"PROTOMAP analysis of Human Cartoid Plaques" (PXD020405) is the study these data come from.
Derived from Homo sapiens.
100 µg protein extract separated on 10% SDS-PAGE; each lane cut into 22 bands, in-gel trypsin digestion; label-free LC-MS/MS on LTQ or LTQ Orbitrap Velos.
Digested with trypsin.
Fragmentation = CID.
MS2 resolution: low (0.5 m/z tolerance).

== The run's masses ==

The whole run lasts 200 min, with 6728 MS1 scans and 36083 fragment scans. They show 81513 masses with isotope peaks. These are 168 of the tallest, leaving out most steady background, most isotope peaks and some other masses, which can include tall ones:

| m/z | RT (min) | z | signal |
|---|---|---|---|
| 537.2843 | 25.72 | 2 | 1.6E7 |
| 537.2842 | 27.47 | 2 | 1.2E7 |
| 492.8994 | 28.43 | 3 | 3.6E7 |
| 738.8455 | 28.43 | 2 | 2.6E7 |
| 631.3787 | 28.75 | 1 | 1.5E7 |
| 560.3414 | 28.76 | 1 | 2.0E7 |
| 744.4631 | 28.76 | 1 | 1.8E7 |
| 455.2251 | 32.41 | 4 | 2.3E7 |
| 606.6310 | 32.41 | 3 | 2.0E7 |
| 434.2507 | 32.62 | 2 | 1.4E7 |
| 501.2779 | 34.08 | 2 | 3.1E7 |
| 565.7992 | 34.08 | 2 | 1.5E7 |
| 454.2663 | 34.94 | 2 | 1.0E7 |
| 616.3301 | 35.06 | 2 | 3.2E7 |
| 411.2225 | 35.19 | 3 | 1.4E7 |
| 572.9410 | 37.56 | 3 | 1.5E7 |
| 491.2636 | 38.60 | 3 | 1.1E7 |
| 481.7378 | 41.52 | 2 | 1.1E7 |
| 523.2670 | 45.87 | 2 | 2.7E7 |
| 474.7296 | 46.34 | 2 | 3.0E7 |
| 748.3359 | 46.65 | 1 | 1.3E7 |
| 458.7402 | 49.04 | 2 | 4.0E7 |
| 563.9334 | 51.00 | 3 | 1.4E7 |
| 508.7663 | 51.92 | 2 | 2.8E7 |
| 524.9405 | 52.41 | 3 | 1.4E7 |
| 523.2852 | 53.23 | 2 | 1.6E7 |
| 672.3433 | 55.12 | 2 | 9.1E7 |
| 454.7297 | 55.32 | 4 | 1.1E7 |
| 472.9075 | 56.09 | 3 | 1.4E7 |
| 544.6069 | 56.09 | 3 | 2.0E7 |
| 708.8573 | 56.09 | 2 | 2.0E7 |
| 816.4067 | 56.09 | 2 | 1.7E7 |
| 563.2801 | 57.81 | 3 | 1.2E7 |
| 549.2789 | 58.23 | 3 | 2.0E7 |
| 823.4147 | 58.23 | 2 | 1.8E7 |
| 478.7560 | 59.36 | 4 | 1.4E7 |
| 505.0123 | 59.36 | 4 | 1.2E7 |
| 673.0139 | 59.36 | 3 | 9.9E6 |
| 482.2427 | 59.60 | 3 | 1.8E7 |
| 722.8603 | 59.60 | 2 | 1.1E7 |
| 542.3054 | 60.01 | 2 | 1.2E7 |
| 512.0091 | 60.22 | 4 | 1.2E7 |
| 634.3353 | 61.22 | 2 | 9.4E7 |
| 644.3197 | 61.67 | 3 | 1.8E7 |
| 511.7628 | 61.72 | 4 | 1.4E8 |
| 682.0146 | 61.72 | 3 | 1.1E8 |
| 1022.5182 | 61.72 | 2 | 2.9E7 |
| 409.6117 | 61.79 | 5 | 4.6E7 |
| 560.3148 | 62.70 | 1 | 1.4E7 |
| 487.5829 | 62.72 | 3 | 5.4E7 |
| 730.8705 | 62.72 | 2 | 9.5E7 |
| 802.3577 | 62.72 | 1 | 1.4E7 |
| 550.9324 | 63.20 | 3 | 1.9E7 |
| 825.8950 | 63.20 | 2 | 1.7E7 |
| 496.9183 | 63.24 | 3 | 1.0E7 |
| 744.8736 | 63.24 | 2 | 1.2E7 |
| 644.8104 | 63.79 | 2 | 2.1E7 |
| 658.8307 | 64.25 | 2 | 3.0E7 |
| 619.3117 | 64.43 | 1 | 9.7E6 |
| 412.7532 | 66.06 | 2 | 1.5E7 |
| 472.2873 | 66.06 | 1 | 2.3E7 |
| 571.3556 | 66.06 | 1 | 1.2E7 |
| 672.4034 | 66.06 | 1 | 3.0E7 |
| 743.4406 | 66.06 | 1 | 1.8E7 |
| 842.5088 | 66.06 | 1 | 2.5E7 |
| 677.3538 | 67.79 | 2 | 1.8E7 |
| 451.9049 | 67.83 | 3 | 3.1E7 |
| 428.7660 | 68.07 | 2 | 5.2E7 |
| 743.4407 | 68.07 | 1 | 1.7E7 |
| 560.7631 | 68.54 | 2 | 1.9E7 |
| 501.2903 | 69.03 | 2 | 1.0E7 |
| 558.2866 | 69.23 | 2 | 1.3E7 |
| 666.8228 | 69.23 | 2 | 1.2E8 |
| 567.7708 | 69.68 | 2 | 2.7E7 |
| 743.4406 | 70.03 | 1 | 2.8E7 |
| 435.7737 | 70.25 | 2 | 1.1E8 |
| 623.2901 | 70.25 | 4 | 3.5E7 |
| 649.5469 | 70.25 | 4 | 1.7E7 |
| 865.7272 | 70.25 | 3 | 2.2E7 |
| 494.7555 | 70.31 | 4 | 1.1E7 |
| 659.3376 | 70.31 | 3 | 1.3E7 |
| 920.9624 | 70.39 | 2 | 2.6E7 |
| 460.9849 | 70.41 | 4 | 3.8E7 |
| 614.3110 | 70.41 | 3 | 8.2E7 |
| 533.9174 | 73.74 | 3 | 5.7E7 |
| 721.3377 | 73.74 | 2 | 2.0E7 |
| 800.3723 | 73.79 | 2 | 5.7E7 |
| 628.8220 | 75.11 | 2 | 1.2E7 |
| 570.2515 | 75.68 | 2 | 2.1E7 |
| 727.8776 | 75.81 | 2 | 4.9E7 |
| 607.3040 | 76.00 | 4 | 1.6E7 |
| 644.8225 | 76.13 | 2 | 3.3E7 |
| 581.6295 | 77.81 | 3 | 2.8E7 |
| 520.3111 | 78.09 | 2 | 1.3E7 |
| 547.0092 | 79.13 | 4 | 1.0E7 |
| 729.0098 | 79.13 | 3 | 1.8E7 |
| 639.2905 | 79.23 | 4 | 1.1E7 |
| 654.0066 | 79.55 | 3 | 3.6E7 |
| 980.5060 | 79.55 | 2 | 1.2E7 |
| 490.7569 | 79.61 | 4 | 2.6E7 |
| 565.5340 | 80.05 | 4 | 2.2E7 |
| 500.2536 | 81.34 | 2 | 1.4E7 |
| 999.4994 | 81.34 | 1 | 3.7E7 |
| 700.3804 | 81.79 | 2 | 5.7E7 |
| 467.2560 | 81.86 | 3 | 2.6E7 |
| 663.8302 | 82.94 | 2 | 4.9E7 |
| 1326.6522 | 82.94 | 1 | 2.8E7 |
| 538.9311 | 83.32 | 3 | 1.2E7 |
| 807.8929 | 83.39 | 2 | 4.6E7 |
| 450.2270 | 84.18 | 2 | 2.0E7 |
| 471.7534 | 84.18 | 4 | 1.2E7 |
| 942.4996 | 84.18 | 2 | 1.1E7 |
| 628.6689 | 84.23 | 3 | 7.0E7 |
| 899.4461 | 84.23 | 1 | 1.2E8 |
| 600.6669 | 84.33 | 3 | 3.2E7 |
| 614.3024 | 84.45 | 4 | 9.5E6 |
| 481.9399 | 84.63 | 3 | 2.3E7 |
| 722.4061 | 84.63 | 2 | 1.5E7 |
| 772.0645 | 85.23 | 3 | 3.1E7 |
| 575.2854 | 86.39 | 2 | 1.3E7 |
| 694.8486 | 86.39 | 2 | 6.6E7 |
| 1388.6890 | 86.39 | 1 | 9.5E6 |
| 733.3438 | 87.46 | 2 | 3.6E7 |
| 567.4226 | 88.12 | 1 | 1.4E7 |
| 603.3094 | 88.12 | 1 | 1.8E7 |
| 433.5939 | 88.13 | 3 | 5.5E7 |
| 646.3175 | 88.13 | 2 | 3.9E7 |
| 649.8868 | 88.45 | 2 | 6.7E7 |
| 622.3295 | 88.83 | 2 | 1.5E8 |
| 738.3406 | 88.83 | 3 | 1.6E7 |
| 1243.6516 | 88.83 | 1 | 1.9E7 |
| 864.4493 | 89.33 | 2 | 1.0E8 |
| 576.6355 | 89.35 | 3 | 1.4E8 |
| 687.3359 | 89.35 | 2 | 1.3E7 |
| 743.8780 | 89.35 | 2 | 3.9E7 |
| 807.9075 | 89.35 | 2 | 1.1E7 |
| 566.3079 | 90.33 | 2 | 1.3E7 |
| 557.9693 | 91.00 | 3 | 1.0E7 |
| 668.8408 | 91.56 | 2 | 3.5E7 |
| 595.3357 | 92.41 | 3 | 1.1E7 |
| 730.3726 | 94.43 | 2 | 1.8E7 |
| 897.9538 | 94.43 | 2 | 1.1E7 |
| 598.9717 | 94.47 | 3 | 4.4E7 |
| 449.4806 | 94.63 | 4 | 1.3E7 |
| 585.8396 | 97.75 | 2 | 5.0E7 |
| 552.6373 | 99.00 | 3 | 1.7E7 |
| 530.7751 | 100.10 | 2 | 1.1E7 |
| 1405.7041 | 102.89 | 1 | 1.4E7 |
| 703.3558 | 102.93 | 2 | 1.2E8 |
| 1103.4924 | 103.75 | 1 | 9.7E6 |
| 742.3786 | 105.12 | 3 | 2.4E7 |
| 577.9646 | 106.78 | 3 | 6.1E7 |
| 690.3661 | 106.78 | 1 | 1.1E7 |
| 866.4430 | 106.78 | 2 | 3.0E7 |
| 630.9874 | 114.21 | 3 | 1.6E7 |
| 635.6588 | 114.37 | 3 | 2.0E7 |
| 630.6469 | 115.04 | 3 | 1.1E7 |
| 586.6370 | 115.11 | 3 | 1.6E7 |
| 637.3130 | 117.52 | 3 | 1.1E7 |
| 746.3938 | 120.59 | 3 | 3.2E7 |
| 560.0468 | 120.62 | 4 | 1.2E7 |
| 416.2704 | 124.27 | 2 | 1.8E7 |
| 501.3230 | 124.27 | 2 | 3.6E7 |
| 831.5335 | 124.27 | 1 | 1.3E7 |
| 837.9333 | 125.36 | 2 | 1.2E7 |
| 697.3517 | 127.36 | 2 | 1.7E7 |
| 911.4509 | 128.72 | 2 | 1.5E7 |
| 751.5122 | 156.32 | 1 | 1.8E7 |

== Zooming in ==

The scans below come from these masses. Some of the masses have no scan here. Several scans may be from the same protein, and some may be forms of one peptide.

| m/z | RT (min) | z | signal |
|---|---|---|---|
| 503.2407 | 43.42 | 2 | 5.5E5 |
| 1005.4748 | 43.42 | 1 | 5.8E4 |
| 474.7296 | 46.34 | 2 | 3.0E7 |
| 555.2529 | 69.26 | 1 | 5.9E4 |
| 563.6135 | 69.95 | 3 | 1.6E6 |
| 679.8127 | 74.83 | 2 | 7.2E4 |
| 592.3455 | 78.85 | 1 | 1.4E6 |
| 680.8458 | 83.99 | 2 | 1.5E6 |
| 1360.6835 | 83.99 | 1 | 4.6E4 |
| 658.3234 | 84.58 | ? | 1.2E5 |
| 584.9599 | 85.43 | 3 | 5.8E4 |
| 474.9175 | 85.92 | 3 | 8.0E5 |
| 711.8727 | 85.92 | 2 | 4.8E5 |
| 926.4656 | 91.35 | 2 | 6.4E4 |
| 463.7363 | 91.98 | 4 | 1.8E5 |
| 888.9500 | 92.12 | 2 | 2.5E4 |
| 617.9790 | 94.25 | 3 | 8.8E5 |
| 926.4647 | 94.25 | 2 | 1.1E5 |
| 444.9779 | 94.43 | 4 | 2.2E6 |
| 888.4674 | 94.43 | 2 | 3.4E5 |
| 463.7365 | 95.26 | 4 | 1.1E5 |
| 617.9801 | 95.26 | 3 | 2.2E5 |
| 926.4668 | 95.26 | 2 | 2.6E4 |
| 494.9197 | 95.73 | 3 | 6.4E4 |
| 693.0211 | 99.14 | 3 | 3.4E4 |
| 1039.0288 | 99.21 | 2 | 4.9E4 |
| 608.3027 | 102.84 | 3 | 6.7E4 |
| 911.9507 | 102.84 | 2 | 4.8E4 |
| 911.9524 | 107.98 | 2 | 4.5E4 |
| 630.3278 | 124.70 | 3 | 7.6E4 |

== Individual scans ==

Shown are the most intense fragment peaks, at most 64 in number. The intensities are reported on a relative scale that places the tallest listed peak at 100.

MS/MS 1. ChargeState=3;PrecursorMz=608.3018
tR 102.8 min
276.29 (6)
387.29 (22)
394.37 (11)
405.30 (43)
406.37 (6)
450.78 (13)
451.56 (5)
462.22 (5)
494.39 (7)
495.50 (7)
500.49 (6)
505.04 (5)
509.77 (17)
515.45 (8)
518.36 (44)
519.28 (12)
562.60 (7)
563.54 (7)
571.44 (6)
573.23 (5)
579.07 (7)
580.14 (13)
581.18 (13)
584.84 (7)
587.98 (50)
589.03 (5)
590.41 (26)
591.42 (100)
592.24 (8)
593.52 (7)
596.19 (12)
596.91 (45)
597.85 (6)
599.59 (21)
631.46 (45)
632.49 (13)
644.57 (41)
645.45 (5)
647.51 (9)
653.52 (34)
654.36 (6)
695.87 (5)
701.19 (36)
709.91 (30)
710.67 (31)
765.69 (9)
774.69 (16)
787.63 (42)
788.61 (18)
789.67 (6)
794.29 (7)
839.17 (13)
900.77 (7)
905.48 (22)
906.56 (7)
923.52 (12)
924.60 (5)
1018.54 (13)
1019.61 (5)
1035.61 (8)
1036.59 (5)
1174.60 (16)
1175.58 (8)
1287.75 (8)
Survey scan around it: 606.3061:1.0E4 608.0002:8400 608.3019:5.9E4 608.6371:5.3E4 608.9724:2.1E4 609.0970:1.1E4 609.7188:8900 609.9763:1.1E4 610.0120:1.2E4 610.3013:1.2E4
Fragment ions: 276.29 is y2; 405.30 is y3; 518.36 is y4; 631.46 is y5; 787.63 is y6; 394.37 is y6²⁺; 900.77 is y7; 450.78 is y7²⁺; 515.45 is y8²⁺; 580.14 is y9²⁺; 1287.75 is y10; 644.57 is y10²⁺; 794.29 is b6; 923.52 is b7; 462.22 is b7²⁺; 596.91 is b9²⁺; 653.52 is b10²⁺; 709.91 is b11²⁺; 774.69 is b12²⁺; 839.17 is b13²⁺; 500.49 is y4-H2O; 905.48 is b7-H2O; 1018.54 is b8-H2O; 509.77 is b8-H2O²⁺; 1174.60 is b9-H2O; 587.98 is b9-H2O²⁺; 701.19 is b11-H2O²⁺; 765.69 is b12-H2O²⁺; 387.29 is y3-H2O or y9³⁺; 406.37 is y3 13C; 519.28 is y4 13C; 632.49 is y5 13C; 788.61 is y6 13C; 906.56 is b7-H2O 13C; 924.60 is b7 13C; 1019.61 is b8-H2O 13C
Candidate: EDKYEEEIK(+27.99)LLEEK
How sure: strong
Source protein: Tropomyosin beta chain (TPM2, P07951)

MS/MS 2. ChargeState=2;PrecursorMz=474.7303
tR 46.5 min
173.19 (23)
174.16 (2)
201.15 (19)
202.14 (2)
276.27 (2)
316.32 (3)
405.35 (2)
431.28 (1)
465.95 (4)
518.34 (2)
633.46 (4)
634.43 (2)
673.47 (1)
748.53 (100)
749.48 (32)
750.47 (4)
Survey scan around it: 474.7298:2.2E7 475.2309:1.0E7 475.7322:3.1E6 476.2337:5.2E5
Fragment ions: 276.27 is y2; 405.35 is y3; 633.46 is y5; 748.53 is y6; 201.15 is b2; 316.32 is b3; 431.28 is b4; 673.47 is b6; 173.19 is a2; 465.95 is p-H2O²⁺; 634.43 is y5 13C; 749.48 is y6 13C
Candidate: SIDDLEEK
How sure: very strong
Source protein: Isoform 3 of Tropomyosin alpha-1 chain (TPM1, P09493-3) (or a close relative)

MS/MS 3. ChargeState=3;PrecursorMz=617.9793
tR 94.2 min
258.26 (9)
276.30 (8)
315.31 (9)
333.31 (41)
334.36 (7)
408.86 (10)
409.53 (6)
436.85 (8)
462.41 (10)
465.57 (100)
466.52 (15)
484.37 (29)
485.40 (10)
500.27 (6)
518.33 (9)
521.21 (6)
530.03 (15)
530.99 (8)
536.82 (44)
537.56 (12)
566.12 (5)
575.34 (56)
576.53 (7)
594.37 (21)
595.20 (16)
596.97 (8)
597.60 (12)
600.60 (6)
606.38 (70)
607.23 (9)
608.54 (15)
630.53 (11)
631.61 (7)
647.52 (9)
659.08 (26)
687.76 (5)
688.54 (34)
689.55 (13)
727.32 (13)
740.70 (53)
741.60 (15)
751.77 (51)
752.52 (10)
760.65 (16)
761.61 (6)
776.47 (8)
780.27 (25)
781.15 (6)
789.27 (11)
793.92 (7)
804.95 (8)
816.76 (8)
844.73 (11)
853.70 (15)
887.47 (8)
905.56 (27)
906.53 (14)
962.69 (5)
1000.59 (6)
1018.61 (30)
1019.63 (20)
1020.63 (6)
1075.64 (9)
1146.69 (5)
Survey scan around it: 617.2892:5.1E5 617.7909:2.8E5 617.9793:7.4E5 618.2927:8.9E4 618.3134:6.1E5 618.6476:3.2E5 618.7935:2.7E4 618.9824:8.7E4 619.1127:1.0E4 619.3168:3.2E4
Compared with scan 1, this peptide measures about 29.03 Da heavier. Shifted by that mass, divided by the ion's charge: scan 1's b13²⁺ to 853.70, y6 to 816.76, y6²⁺ to 408.86, y7²⁺ to 465.57, y8²⁺ to 530.03.
Fragment ions: 333.31 is y2; 575.34 is y4; 688.54 is y5; 816.76 is y6; 408.86 is y6²⁺; 465.57 is y7²⁺; 530.03 is y8²⁺; 594.37 is y9²⁺; 659.08 is y10²⁺; 740.70 is y11²⁺; 536.82 is y12³⁺; 760.65 is b12²⁺; 853.70 is b13²⁺; 315.31 is y2-H2O; 518.33 is b4-H2O; 776.47 is b6-H2O; 1146.69 is b9-H2O; 630.53 is b10-H2O²⁺; 751.77 is b12-H2O²⁺; 844.73 is b13-H2O²⁺; 462.41 is y3 or b7²⁺; 576.53 is y4 13C; 689.55 is y5 13C
Candidate: EDKYEEEIKLLEE(+57.02)K
How sure: weak
Alternatives: EDKYEEEIKLLE(+57.02)EK [very weak]
These differ only in where the modification sits.
Source protein: Tropomyosin beta chain (TPM2, P07951), if the peptide is right

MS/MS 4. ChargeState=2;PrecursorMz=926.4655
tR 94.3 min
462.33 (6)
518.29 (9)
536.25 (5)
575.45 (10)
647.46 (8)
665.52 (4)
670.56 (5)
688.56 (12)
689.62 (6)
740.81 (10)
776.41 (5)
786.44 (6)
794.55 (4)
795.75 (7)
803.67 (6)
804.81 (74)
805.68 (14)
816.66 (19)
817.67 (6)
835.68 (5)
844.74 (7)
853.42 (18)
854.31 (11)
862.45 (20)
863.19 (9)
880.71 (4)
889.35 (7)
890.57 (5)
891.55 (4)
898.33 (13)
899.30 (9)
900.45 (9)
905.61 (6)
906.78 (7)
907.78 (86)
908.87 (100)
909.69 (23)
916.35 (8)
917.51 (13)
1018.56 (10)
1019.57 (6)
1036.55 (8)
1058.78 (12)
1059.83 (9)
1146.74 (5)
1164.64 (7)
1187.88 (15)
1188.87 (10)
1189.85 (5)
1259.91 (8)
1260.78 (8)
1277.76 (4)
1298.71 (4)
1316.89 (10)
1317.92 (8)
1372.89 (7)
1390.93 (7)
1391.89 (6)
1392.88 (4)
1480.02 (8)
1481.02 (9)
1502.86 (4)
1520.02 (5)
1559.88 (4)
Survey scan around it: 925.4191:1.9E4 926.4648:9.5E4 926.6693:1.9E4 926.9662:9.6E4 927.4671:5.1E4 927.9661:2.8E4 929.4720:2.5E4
Fragment ions: 462.33 is y3; 575.45 is y4; 688.56 is y5; 816.66 is y6; 1058.78 is y8; 1187.88 is y9; 1316.89 is y10; 1480.02 is y11; 740.81 is y11²⁺; 804.81 is y12²⁺; 536.25 is b4; 665.52 is b5; 794.55 is b6; 1036.55 is b8; 1164.64 is b9; 1277.76 is b10; 1390.93 is b11; 1520.02 is b12; 670.56 is y5-H2O; 518.29 is b4-H2O; 647.46 is b5-H2O; 776.41 is b6-H2O; 905.61 is b7-H2O; 1018.56 is b8-H2O; 1146.74 is b9-H2O; 1372.89 is b11-H2O; 1502.86 is b12-NH3; 917.51 is p-H2O²⁺; 689.62 is y5 13C; 817.67 is y6 13C; 1059.83 is y8 13C; 1188.87 is y9 13C; 1317.92 is y10 13C; 1391.89 is b11 13C; 1481.02 is y11 13C
Candidate: EDKYEEEIKLLEE(+57.02)K
How sure: weak
Alternatives: EDKYEEEIKLLE(+57.02)EK [very weak]
These differ only in where the modification sits.
Source protein: Tropomyosin beta chain (TPM2, P07951), if the peptide is right

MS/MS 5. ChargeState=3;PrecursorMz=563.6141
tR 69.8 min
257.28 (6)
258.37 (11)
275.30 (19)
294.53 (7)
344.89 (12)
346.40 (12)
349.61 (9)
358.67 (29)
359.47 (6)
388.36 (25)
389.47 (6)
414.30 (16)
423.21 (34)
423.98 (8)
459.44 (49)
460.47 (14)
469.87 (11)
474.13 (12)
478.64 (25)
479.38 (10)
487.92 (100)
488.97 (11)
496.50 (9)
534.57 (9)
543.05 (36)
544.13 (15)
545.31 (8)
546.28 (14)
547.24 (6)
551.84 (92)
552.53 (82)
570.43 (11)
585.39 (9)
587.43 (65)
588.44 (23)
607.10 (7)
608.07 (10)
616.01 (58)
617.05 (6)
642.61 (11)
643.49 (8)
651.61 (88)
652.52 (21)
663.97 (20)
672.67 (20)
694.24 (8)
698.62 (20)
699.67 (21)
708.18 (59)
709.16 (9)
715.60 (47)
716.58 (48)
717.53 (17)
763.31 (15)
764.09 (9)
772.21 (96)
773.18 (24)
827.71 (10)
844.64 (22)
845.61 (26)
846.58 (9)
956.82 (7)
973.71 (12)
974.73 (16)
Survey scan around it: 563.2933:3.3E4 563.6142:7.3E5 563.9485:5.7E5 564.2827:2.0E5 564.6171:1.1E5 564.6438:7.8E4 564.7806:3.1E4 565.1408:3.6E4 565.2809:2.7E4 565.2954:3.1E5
Fragment ions: 844.64 is y7; 587.43 is y10²⁺; 258.37 is b2; 845.61 is b7; 585.39 is y5-H2O; 423.21 is y7²⁺ or b7²⁺; 698.62 is y6-H2O or b6-H2O; 973.71 is y8 or b8; 846.58 is b7 13C
Candidate: KEEEEAEKLEADIR
How sure: weak
Source protein: E3 ubiquitin-protein ligase TRIM34 (TRIM34, Q9BYJ4), if the peptide is right

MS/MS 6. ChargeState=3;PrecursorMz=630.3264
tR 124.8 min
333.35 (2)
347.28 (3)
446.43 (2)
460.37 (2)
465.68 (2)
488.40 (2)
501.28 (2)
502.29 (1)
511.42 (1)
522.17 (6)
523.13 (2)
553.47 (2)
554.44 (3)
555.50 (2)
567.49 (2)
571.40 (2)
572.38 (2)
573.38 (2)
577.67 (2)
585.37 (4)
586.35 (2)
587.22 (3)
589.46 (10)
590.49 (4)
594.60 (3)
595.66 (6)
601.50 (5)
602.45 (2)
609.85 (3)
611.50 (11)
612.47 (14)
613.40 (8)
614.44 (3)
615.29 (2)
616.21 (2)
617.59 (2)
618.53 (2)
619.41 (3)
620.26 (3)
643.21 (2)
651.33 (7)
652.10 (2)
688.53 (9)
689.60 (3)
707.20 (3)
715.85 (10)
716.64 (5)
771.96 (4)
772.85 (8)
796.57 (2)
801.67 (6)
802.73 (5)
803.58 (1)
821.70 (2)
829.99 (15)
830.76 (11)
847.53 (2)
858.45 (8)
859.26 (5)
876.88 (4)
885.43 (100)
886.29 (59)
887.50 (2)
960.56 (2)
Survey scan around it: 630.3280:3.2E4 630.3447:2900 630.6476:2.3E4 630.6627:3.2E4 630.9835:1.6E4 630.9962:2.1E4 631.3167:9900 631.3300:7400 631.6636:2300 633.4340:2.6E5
Fragment ions: 589.46 is y5; 688.53 is y6; 801.67 is y7; 522.17 is y9²⁺; 715.85 is y12²⁺; 347.28 is b3; 460.37 is b4; 960.56 is b8; 601.50 is b10²⁺; 590.49 is y5 13C; 689.60 is y6 13C
Candidate: C(+71.04)GDLEEELKIVTNNLK
How sure: strong
Source protein: Tropomyosin beta chain (TPM2, P07951)

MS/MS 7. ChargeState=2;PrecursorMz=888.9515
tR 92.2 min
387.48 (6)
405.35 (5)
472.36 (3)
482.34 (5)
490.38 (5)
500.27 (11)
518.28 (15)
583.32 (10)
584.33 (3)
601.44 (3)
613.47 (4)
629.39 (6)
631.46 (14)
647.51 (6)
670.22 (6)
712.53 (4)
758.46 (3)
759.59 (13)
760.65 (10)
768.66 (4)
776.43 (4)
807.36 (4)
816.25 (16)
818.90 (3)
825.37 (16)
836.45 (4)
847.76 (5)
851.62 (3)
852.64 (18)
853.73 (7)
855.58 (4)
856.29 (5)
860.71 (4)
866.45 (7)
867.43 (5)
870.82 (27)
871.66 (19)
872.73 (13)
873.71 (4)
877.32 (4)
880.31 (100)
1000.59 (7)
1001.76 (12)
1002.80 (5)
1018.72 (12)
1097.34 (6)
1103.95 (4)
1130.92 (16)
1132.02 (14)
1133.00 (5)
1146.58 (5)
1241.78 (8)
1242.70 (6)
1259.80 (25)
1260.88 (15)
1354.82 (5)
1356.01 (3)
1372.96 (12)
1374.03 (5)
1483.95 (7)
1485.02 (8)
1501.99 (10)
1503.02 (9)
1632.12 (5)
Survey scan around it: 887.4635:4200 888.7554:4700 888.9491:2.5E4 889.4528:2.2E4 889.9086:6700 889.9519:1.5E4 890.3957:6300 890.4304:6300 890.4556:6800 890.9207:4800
Fragment ions: 405.35 is y3; 631.46 is y5; 759.59 is y6; 1001.76 is y8; 1130.92 is y9; 647.51 is b5; 776.43 is b6; 1018.72 is b8; 1146.58 is b9; 1372.96 is b11; 1501.99 is b12; 387.48 is y3-H2O; 613.47 is y5-H2O; 500.27 is b4-H2O; 629.39 is b5-H2O; 758.46 is b6-H2O; 1000.59 is b8-H2O; 1354.82 is b11-H2O; 1483.95 is b12-H2O; 1485.02 is b12-NH3; 490.38 is a4; 518.28 is b4 or y4; 1259.80 is y10 or b10; 880.31 is p-H2O²⁺; 1002.80 is y8 13C; 1132.02 is y9 13C; 1356.01 is b11-H2O 13C; 1374.03 is b11 13C; 1503.02 is b12 13C
Candidate: ED(-18.01)KYEEEIKLLEEK
How sure: weak
Alternatives: E(-18.01)DKYEEEIKLLEEK [very weak]; EDKYE(-18.01)EEIKLLEEK [very weak]
These differ only in where the modification sits.
Source protein: Tropomyosin beta chain (TPM2, P07951)

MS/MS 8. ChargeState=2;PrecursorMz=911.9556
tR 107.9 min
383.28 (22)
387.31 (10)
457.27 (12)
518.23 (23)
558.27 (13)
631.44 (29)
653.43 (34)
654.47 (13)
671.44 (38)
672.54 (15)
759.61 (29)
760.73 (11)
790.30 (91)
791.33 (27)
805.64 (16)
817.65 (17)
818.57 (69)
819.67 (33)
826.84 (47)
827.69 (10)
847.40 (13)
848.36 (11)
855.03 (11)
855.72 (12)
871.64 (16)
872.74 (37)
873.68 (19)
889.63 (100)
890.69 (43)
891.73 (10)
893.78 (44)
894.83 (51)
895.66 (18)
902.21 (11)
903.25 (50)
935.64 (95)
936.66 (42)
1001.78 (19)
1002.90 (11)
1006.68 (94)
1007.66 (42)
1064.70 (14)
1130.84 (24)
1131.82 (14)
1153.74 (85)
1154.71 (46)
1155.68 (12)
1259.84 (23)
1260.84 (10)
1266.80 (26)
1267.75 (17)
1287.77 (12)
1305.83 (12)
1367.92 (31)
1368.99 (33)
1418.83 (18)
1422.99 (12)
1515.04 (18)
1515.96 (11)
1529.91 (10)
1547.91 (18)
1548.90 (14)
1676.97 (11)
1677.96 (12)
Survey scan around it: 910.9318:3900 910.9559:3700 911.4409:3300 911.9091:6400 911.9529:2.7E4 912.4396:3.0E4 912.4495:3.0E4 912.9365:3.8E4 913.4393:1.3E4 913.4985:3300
Fragment ions: no ion series assigned
Candidate: unidentified

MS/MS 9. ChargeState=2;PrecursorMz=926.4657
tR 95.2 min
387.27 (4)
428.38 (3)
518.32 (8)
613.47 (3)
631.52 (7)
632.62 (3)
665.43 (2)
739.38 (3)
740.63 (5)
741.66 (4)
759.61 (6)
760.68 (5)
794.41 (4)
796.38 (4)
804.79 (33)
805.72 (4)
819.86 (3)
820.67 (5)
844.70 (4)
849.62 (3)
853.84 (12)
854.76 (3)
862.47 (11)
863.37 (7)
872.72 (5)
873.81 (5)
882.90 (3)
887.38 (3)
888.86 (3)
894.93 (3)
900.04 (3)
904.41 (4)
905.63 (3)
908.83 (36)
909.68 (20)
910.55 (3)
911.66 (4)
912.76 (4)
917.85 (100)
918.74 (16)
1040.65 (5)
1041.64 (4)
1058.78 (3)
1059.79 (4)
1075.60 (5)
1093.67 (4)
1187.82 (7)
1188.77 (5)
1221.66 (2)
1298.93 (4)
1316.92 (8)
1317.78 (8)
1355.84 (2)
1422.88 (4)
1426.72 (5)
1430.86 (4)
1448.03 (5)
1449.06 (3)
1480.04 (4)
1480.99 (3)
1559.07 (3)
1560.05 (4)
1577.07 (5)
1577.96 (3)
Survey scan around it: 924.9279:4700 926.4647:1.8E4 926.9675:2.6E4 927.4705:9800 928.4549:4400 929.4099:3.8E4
Against scan 1, the neutral mass is about 29.03 Da heavier. Recurring here: that scan's b6 and y5. Moved by the same mass, divided by the ion's charge: that scan's b13²⁺ to 853.84, y10 to 1316.92.
Fragment ions: 631.52 is y5; 759.61 is y6; 872.72 is y7; 1058.78 is y8; 1187.82 is y9; 1316.92 is y10; 1480.04 is y11; 740.63 is y11²⁺; 804.79 is y12²⁺; 665.43 is b5; 794.41 is b6; 1093.67 is b8; 1221.66 is b9; 1448.03 is b11; 1577.07 is b12; 853.84 is b13²⁺; 387.27 is y3-H2O; 613.47 is y5-H2O; 1298.93 is y10-H2O; 1075.60 is b8-H2O; 1430.86 is b11-NH3; 518.32 is b4-H2O or y4; 917.85 is p-H2O²⁺; 632.62 is y5 13C; 1188.77 is y9 13C; 1449.06 is b11 13C; 1480.99 is y11 13C; 1577.96 is b12 13C
Candidate: EDKYEEE(+57.02)IKLLEEK
How sure: strong
Source protein: Tropomyosin beta chain (TPM2, P07951)

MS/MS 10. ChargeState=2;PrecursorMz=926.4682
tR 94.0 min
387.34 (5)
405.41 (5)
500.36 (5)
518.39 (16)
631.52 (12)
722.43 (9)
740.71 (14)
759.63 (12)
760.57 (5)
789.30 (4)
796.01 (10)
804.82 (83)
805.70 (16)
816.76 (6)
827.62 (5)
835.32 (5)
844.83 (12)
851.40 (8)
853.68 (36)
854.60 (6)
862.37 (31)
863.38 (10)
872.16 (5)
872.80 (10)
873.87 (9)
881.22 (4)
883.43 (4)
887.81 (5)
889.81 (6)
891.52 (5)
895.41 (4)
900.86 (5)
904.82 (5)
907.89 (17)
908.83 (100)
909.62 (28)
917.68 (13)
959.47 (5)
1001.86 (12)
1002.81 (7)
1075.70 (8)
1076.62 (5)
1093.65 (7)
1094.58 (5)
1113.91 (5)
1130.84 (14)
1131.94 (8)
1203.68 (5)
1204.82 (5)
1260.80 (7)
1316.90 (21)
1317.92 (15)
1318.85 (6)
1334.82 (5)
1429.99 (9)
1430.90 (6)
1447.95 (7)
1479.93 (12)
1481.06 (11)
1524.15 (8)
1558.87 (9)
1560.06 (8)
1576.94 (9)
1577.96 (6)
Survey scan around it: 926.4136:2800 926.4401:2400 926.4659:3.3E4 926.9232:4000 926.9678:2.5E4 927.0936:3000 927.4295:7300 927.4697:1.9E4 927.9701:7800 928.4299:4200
Same precursor as scan 9. A modification may sit on another residue here, which would move the fragments between the two sites. Recurring here: that scan's b13²⁺, y5, y6, y7, y10, y11, y11²⁺ and y12²⁺.
Fragment ions: 405.41 is y3; 631.52 is y5; 759.63 is y6; 872.80 is y7; 1001.86 is y8; 1130.84 is y9; 1316.90 is y10; 1479.93 is y11; 740.71 is y11²⁺; 804.82 is y12²⁺; 862.37 is y13²⁺; 722.43 is b5; 851.40 is b6; 1093.65 is b8; 1334.82 is b10; 1447.95 is b11; 1576.94 is b12; 853.68 is b13²⁺; 387.34 is y3-H2O; 500.36 is y4-H2O; 1075.70 is b8-H2O; 1203.68 is b9-H2O; 1429.99 is b11-H2O; 1558.87 is b12-H2O; 518.39 is y4 or b4-H2O; 917.68 is p-H2O²⁺; 760.57 is y6 13C; 1002.81 is y8 13C; 1094.58 is b8 13C; 1131.94 is y9 13C; 1317.92 is y10 13C; 1481.06 is y11 13C; 1560.06 is b12-H2O 13C; 1577.96 is b12 13C
Candidate: EDKYE(+57.02)EEIKLLEEK
How sure: moderate
Source protein: Tropomyosin beta chain (TPM2, P07951), if the peptide is right

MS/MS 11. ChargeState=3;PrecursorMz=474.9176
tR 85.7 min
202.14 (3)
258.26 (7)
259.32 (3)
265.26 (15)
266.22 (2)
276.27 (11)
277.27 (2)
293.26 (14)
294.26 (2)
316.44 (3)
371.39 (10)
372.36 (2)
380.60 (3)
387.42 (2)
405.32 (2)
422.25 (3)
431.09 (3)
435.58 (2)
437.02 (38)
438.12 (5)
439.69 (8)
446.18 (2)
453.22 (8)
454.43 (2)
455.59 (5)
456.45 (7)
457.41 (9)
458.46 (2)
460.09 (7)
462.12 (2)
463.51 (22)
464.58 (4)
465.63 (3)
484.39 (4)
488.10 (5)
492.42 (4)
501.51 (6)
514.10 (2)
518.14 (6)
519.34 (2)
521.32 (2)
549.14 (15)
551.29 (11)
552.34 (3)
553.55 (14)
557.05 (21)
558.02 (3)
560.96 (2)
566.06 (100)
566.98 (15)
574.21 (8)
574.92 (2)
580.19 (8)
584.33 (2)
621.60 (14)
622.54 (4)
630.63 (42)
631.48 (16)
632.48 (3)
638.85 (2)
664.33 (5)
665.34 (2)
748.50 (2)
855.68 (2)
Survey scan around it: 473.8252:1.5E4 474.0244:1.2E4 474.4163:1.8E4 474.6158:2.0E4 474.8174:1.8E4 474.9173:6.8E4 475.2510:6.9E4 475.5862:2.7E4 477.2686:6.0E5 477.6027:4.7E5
Against scan 1, the neutral mass is about 400.15 Da lighter. Recurring here: that scan's y2 and y3. Shifted by that mass, divided by the ion's charge: that scan's b10²⁺ to 453.22 (b7²⁺ here), b12²⁺ to 574.21 (b9²⁺ here).
Fragment ions: 276.27 is y2; 405.32 is y3; 316.44 is y5²⁺; 437.02 is y7²⁺; 566.06 is y9²⁺; 630.63 is y10²⁺; 293.26 is b2; 422.25 is b3; 551.29 is b4; 664.33 is b5; 453.22 is b7²⁺; 574.21 is b9²⁺; 258.26 is y2-H2O; 371.39 is y6-H2O²⁺; 557.05 is y9-H2O²⁺; 621.60 is y10-H2O²⁺; 265.26 is a2; 552.34 is b4 13C; 665.34 is b5 13C
Candidate: YEEEIKLLEEK
How sure: very strong
Source protein: Tropomyosin beta chain (TPM2, P07951)

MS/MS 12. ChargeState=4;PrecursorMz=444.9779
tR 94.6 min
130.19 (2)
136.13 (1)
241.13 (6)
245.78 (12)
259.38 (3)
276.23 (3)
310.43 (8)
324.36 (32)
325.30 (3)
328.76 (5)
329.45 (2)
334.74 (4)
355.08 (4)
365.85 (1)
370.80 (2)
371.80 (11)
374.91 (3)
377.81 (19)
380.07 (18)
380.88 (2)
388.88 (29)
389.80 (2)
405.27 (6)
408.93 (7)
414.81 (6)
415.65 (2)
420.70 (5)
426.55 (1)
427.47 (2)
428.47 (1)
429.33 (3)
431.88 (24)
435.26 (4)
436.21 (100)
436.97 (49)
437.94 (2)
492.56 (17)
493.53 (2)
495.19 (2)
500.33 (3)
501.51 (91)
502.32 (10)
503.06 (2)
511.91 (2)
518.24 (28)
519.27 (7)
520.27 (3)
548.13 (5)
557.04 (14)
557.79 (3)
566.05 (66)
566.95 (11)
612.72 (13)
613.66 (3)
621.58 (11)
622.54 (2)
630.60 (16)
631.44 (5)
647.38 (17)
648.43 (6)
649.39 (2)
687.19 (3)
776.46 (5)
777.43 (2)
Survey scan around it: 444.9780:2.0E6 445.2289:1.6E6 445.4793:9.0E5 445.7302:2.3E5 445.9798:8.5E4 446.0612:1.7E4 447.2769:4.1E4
Fragment ions: no ion series assigned
Candidate: not identified

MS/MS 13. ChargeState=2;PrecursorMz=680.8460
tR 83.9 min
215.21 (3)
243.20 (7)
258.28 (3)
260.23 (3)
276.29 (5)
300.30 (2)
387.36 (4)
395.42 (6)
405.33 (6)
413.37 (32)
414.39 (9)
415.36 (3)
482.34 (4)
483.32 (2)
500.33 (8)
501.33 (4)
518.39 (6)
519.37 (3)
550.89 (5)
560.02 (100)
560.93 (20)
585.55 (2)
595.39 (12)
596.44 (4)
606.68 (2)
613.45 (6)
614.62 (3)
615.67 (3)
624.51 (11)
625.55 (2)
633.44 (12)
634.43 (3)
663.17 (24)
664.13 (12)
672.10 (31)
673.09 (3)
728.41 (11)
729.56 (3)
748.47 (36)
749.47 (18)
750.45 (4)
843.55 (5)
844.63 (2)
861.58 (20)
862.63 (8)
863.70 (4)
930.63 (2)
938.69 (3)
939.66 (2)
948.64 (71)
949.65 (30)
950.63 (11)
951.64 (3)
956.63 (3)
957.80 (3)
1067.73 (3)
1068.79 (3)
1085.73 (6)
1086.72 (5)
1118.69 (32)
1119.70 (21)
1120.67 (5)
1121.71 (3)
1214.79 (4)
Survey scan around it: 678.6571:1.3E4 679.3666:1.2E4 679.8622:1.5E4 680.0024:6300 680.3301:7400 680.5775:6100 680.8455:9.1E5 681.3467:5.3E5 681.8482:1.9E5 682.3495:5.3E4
Compared with scan 2, this peptide measures about 412.23 Da heavier. Shared peaks include scan 2's y2, y3, y5 and y6. Shifted by that mass: that scan's b2 to 613.45 (b5 here), b3 to 728.41 (b6 here), b6 to 1085.73 (b9 here).
Fragment ions: 276.29 is y2; 405.33 is y3; 518.39 is y4; 633.44 is y5; 748.47 is y6; 861.58 is y7; 948.64 is y8; 1118.69 is y9; 560.02 is y9²⁺; 624.51 is y10²⁺; 243.20 is b2; 413.37 is b3; 500.33 is b4; 613.45 is b5; 728.41 is b6; 956.63 is b8; 1085.73 is b9; 1214.79 is b10; 258.28 is y2-H2O; 387.36 is y3-H2O; 930.63 is y8-H2O; 395.42 is b3-H2O; 482.34 is b4-H2O; 595.39 is b5-H2O; 938.69 is b8-H2O; 1067.73 is b9-H2O; 215.21 is a2; 672.10 is p-H2O²⁺; 414.39 is b3 13C; 634.43 is y5 13C; 729.56 is b6 13C; 749.47 is y6 13C; 862.63 is y7 13C; 949.65 is y8 13C; 1068.79 is b9-H2O 13C; 1086.72 is b9 13C; 1119.70 is y9 13C
Candidate: LEK(+42.01)SIDDLEEK
How sure: strong
Source protein: Isoform 3 of Tropomyosin alpha-1 chain (TPM1, P09493-3) (or a close relative)

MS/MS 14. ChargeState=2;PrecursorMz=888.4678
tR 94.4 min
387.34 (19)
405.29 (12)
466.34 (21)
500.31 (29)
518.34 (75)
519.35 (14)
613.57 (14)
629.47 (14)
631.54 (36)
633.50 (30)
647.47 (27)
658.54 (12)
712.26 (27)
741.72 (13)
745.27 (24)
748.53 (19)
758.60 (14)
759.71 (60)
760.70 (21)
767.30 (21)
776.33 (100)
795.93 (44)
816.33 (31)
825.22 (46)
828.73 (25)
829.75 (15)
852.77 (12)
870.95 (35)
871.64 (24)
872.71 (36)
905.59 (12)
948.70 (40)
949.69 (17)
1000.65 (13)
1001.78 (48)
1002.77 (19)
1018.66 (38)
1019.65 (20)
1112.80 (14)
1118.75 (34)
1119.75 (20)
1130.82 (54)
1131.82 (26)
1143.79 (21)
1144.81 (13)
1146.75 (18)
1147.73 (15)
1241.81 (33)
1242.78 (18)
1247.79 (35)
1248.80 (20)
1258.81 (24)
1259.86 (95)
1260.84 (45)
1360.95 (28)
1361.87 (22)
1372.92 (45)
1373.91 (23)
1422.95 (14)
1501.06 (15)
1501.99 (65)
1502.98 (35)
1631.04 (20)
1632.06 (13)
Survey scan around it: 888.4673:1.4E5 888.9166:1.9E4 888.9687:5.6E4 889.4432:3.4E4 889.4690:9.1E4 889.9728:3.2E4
Relative to scan 13, the neutral mass is about 415.24 Da heavier. The peaks in common include scan 13's y3, y4, y5, y6, y8 and y9. Shifted by that mass: that scan's b2 to 658.54 (b6 here), b3 to 828.73 (b7 here), b6 to 1143.79 (b10 here), b9 to 1501.06 (b13 here).
Fragment ions: 405.29 is y3; 518.34 is y4; 633.50 is y5; 748.53 is y6; 948.70 is y8; 1118.75 is y9; 1247.79 is y10; 1360.95 is y11; 745.27 is y12²⁺; 658.54 is b6; 828.73 is b7; 1143.79 is b10; 1258.81 is b11; 1501.06 is b13; 387.34 is y3-H2O; 519.35 is y4 13C; 829.75 is b7 13C; 949.69 is y8 13C; 1119.75 is y9 13C; 1144.81 is b10 13C; 1248.80 is y10 13C; 1361.87 is y11 13C
Candidate: SVTKLEK(+42.01)SIDDLEEK
How sure: strong
Source protein: Isoform 3 of Tropomyosin alpha-1 chain (TPM1, P09493-3) (or a close relative)

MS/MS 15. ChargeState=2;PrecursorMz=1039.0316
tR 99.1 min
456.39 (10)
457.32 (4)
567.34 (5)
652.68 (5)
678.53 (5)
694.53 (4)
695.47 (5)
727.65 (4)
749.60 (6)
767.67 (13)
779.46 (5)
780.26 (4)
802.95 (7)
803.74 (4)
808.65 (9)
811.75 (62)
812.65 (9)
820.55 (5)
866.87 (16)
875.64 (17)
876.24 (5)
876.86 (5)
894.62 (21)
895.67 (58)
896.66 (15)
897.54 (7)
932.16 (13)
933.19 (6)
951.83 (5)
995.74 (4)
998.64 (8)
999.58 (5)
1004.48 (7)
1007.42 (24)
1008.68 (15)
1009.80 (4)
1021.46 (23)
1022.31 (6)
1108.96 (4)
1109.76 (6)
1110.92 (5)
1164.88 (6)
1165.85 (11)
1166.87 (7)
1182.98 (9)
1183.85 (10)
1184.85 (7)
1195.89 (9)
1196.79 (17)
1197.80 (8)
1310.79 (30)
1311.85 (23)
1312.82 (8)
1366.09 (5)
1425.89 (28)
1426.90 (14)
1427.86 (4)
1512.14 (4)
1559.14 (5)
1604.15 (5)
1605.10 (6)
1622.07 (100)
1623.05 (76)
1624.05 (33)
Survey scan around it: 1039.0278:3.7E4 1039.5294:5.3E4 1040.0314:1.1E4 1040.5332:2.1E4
Fragment ions: 567.34 is y5; 695.47 is y6; 808.65 is y7; 895.67 is y8; 1008.68 is y9; 1109.76 is y10; 1196.79 is y11; 1310.79 is y12; 1425.89 is y13; 1622.07 is y15; 811.75 is y15²⁺; 875.64 is y16²⁺; 932.16 is y17²⁺; 456.39 is b4; 652.68 is b6; 767.67 is b7; 1182.98 is b11; 678.53 is y6-NH3; 866.87 is y16-H2O²⁺; 749.60 is b7-H2O; 951.83 is b9-NH3; 1164.88 is b11-H2O; 1165.85 is b11-NH3; 1366.09 is b13-NH3; 457.32 is b4 13C; 896.66 is y8 13C; 1009.80 is y9 13C; 1110.92 is y10 13C; 1166.87 is b11-NH3 13C; 1197.80 is y11 13C; 1311.85 is y12 13C; 1426.90 is y13 13C; 1623.05 is y15 13C
Candidate: LTLQPVDNSTISLQM(+15.99)GTN(+0.98)K
How sure: strong
Alternatives: LTLQPVDNSTISLQ(+0.98)M(+15.99)GTNK [very weak]
These differ only in where the modification sits.
Source protein: Calponin-3 (CNN3, Q15417)

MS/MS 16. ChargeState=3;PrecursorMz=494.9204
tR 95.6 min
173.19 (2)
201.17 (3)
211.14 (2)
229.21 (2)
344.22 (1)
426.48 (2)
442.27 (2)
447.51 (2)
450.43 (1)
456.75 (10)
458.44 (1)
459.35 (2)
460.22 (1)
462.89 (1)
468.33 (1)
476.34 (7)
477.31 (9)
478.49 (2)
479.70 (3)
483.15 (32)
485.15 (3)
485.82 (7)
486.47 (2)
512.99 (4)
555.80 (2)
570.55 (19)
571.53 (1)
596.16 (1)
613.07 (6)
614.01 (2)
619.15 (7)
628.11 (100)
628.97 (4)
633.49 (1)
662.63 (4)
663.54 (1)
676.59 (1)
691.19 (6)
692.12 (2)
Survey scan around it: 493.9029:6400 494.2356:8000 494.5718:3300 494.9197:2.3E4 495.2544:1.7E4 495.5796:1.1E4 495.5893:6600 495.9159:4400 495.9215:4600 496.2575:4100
Fragment ions: 512.99 is y9²⁺; 570.55 is y10²⁺; 628.11 is y11²⁺; 229.21 is b2; 479.70 is b8²⁺; 456.75 is y8²⁺ or y12³⁺
Candidate: (+27.99)-SIDDLEEKVAHAK
How sure: weak
Alternatives: S(+27.99)IDDLEEKVAHAK [very weak]
These differ only in where the modification sits.
Source protein: Isoform 3 of Tropomyosin alpha-1 chain (TPM1, P09493-3) (or a close relative)

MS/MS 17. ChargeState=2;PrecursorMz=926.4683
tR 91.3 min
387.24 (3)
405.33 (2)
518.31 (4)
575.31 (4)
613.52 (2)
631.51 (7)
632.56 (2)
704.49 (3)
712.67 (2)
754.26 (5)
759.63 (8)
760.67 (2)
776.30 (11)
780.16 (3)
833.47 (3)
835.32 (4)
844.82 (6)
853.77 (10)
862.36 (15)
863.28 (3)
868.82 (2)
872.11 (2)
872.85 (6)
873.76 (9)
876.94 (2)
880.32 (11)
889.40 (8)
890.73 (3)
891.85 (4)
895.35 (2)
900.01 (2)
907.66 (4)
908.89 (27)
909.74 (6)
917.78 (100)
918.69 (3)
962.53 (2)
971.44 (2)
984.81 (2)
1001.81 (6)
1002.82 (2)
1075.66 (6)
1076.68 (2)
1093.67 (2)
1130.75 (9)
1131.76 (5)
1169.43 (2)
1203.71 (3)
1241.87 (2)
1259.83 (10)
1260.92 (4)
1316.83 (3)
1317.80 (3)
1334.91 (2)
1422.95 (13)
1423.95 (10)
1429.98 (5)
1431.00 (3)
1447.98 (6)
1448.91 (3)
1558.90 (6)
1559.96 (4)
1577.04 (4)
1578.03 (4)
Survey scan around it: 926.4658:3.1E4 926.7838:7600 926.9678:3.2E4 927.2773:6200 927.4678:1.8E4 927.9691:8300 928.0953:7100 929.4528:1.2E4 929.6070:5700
Fragment ions: 405.33 is y3; 518.31 is y4; 631.51 is y5; 759.63 is y6; 872.85 is y7; 1001.81 is y8; 1130.75 is y9; 1259.83 is y10; 1422.95 is y11; 776.30 is y12²⁺; 862.36 is y13²⁺; 1093.67 is b8; 1334.91 is b10; 1447.98 is b11; 1577.04 is b12; 613.52 is y5-H2O; 1241.87 is y10-H2O; 704.49 is b5-H2O; 833.47 is b6-H2O; 962.53 is b7-H2O; 1075.66 is b8-H2O; 1203.71 is b9-H2O; 1316.83 is b10-H2O; 1429.98 is b11-H2O; 1558.90 is b12-H2O; 917.78 is p-H2O²⁺; 632.56 is y5 13C; 760.67 is y6 13C; 1002.82 is y8 13C; 1131.76 is y9 13C; 1260.92 is y10 13C; 1423.95 is y11 13C; 1448.91 is b11 13C; 1578.03 is b12 13C
Candidate: ED(+57.02)KYEEEIKLLEEK
How sure: very weak
Alternatives: (+57.02)-EDKYEEEIKLLEEK [very weak]; E(+57.02)DKYEEEIKLLEEK [very weak]
These differ only in where the modification sits.
Source protein: Tropomyosin beta chain (TPM2, P07951), if the peptide is right

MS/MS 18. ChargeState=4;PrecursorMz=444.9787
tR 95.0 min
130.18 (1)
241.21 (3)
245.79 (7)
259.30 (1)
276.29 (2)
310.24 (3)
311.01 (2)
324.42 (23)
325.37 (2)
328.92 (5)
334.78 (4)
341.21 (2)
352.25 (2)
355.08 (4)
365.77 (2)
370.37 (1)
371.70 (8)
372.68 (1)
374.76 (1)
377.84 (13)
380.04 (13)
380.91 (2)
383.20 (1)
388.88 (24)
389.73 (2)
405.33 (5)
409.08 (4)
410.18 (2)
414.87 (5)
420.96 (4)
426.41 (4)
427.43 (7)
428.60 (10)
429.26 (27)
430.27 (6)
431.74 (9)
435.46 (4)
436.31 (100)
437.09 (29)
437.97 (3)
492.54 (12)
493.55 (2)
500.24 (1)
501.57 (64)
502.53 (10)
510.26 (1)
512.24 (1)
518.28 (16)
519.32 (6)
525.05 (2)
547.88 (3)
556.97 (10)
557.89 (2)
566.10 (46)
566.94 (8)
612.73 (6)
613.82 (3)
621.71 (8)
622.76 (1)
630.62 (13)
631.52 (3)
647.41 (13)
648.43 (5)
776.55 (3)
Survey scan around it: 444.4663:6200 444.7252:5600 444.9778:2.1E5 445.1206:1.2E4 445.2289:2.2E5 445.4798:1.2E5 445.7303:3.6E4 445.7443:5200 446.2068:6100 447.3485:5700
Fragment ions: no ion series assigned
Candidate: no confident match

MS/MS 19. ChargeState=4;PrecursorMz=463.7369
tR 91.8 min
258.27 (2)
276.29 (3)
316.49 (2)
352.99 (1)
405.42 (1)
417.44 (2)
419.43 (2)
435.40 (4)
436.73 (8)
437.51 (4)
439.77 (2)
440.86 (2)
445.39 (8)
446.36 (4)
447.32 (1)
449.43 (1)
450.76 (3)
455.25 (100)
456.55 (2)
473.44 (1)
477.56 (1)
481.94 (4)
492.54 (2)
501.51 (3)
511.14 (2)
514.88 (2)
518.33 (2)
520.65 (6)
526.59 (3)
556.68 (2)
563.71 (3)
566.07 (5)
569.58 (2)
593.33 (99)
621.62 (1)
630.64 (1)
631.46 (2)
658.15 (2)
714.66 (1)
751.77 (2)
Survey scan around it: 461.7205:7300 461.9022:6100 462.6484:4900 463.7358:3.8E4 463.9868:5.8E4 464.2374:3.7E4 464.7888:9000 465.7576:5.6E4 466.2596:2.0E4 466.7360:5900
Fragment ions: 276.29 is y2; 518.33 is y4; 566.07 is y9²⁺; 593.33 is b4
Candidate: (+57.02)-EDKYEEEIKLLEEK
How sure: very weak
Alternatives: ED(+57.02)KYEEEIKLLEEK [very weak]; E(+57.02)DKYEEEIKLLEEK [very weak]; EDKYE(+57.02)EEIKLLEEK [very weak]
These differ only in where the modification sits.
Source protein: Tropomyosin beta chain (TPM2, P07951), if the peptide is right

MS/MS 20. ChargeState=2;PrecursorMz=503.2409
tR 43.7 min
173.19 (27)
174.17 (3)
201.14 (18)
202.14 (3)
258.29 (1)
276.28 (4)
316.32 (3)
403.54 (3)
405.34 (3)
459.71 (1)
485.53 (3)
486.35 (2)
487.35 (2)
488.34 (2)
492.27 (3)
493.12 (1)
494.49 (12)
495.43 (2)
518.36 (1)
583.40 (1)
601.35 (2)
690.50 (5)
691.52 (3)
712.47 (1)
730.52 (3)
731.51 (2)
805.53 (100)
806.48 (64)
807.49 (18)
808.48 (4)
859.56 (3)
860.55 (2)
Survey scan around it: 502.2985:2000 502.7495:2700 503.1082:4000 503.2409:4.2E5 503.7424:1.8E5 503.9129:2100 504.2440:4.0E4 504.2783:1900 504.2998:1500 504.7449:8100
Relative to scan 2, this peptide measures about 57.02 Da heavier. Recurring here: scan 2's b2, b3, y2 and y3. Moved by the same mass: that scan's b6 to 730.52, y5 to 690.50, y6 to 805.53.
Fragment ions: 276.28 is y2; 405.34 is y3; 690.50 is y5; 805.53 is y6; 403.54 is y6²⁺; 201.14 is b2; 316.32 is b3; 730.52 is b6; 859.56 is b7; 583.40 is b5-H2O; 712.47 is b6-H2O; 173.19 is a2; 494.49 is p-H2O²⁺; 731.51 is b6 13C; 806.48 is y6 13C; 860.55 is b7 13C
Candidate: SIDD(+57.02)LEEK
How sure: strong
Source protein: Isoform 3 of Tropomyosin alpha-1 chain (TPM1, P09493-3) (or a close relative)

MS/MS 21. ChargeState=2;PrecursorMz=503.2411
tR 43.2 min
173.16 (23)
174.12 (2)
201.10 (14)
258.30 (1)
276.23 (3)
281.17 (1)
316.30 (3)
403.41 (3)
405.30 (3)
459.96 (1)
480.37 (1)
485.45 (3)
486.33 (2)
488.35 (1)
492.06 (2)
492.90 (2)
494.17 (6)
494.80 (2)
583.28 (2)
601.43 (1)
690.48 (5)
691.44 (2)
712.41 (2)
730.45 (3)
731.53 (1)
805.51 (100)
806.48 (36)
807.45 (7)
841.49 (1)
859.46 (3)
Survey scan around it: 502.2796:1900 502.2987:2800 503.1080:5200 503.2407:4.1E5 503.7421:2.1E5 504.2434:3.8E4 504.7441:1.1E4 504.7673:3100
Same precursor as scan 20 and at about the same time. Recurring here: that scan's b3, b6, b7, y2, y3, y5, y6 and y6²⁺.
Fragment ions: 276.23 is y2; 405.30 is y3; 690.48 is y5; 805.51 is y6; 403.41 is y6²⁺; 201.10 is b2; 316.30 is b3; 488.35 is b4; 601.43 is b5; 730.45 is b6; 859.46 is b7; 841.49 is b7-H2O; 173.16 is a2; 691.44 is y5 13C; 731.53 is b6 13C; 806.48 is y6 13C
Candidate: SIDD(+57.02)LEEK
How sure: strong
Source protein: Isoform 3 of Tropomyosin alpha-1 chain (TPM1, P09493-3) (or a close relative)

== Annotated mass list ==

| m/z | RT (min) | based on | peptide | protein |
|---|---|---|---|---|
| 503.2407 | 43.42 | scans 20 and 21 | SIDD(+57.02)LEEK | TPM1 (or a close relative) |
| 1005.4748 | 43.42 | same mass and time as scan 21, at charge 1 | SIDD(+57.02)LEEK | TPM1 (or a close relative) |
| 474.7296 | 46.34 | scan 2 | SIDDLEEK | TPM1 (or a close relative) |
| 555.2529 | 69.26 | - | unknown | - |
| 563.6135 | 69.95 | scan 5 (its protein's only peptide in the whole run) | KEEEEAEKLEADIR (uncertain) | TRIM34, if the peptide is right (rests on one peptide) |
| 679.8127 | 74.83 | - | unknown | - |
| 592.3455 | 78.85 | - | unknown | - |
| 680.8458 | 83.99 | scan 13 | LEK(+42.01)SIDDLEEK | TPM1 (or a close relative) |
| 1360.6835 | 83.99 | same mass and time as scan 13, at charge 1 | LEK(+42.01)SIDDLEEK | TPM1 (or a close relative) |
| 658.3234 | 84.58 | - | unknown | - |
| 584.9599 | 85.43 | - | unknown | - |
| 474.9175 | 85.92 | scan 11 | YEEEIKLLEEK | TPM2 |
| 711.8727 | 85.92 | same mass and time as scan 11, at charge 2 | YEEEIKLLEEK | TPM2 |
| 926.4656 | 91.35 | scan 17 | ED(+57.02)KYEEEIKLLEEK (only a guess) | TPM2, if the peptide is right |
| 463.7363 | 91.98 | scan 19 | (+57.02)-EDKYEEEIKLLEEK (only a guess) | TPM2, if the peptide is right |
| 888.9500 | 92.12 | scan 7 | ED(-18.01)KYEEEIKLLEEK (site uncertain) | TPM2 |
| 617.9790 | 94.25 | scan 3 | EDKYEEEIKLLEE(+57.02)K (uncertain) | TPM2, if the peptide is right |
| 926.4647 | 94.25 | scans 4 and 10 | EDKYE(+57.02)EEIKLLEEK (uncertain) | TPM2, if the peptide is right |
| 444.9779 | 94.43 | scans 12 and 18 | unknown | - |
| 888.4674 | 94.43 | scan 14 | SVTKLEK(+42.01)SIDDLEEK | TPM1 (or a close relative) |
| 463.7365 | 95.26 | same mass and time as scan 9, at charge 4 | EDKYEEE(+57.02)IKLLEEK | TPM2 |
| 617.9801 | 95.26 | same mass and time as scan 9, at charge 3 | EDKYEEE(+57.02)IKLLEEK | TPM2 |
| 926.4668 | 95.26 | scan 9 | EDKYEEE(+57.02)IKLLEEK | TPM2 |
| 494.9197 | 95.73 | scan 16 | (+27.99)-SIDDLEEKVAHAK (site uncertain) | TPM1 (or a close relative) |
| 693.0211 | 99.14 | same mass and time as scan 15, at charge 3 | LTLQPVDNSTISLQM(+15.99)GTN(+0.98)K (site uncertain) | CNN3 |
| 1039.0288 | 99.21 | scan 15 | LTLQPVDNSTISLQM(+15.99)GTN(+0.98)K (site uncertain) | CNN3 |
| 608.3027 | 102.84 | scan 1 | EDKYEEEIK(+27.99)LLEEK | TPM2 |
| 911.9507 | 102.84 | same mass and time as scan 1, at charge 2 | EDKYEEEIK(+27.99)LLEEK | TPM2 |
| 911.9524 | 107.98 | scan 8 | unknown | - |
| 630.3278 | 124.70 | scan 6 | C(+71.04)GDLEEELKIVTNNLK | TPM2 |

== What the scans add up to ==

- Scans 1, 6, 7, 9 and 11: 3 peptides of Tropomyosin beta chain (TPM2, P07951). These scans cover residues 190-205 and 218-231 of its 284 residues. Scans 3, 4, 10, 17 and 19 may belong here too.
- Scans 2, 13, 14, 16, 20 and 21: 4 peptides of Isoform 3 of Tropomyosin alpha-1 chain (TPM1, P09493-3). These scans cover residues 245-264 of its 284 residues. Each could also come from a close relative.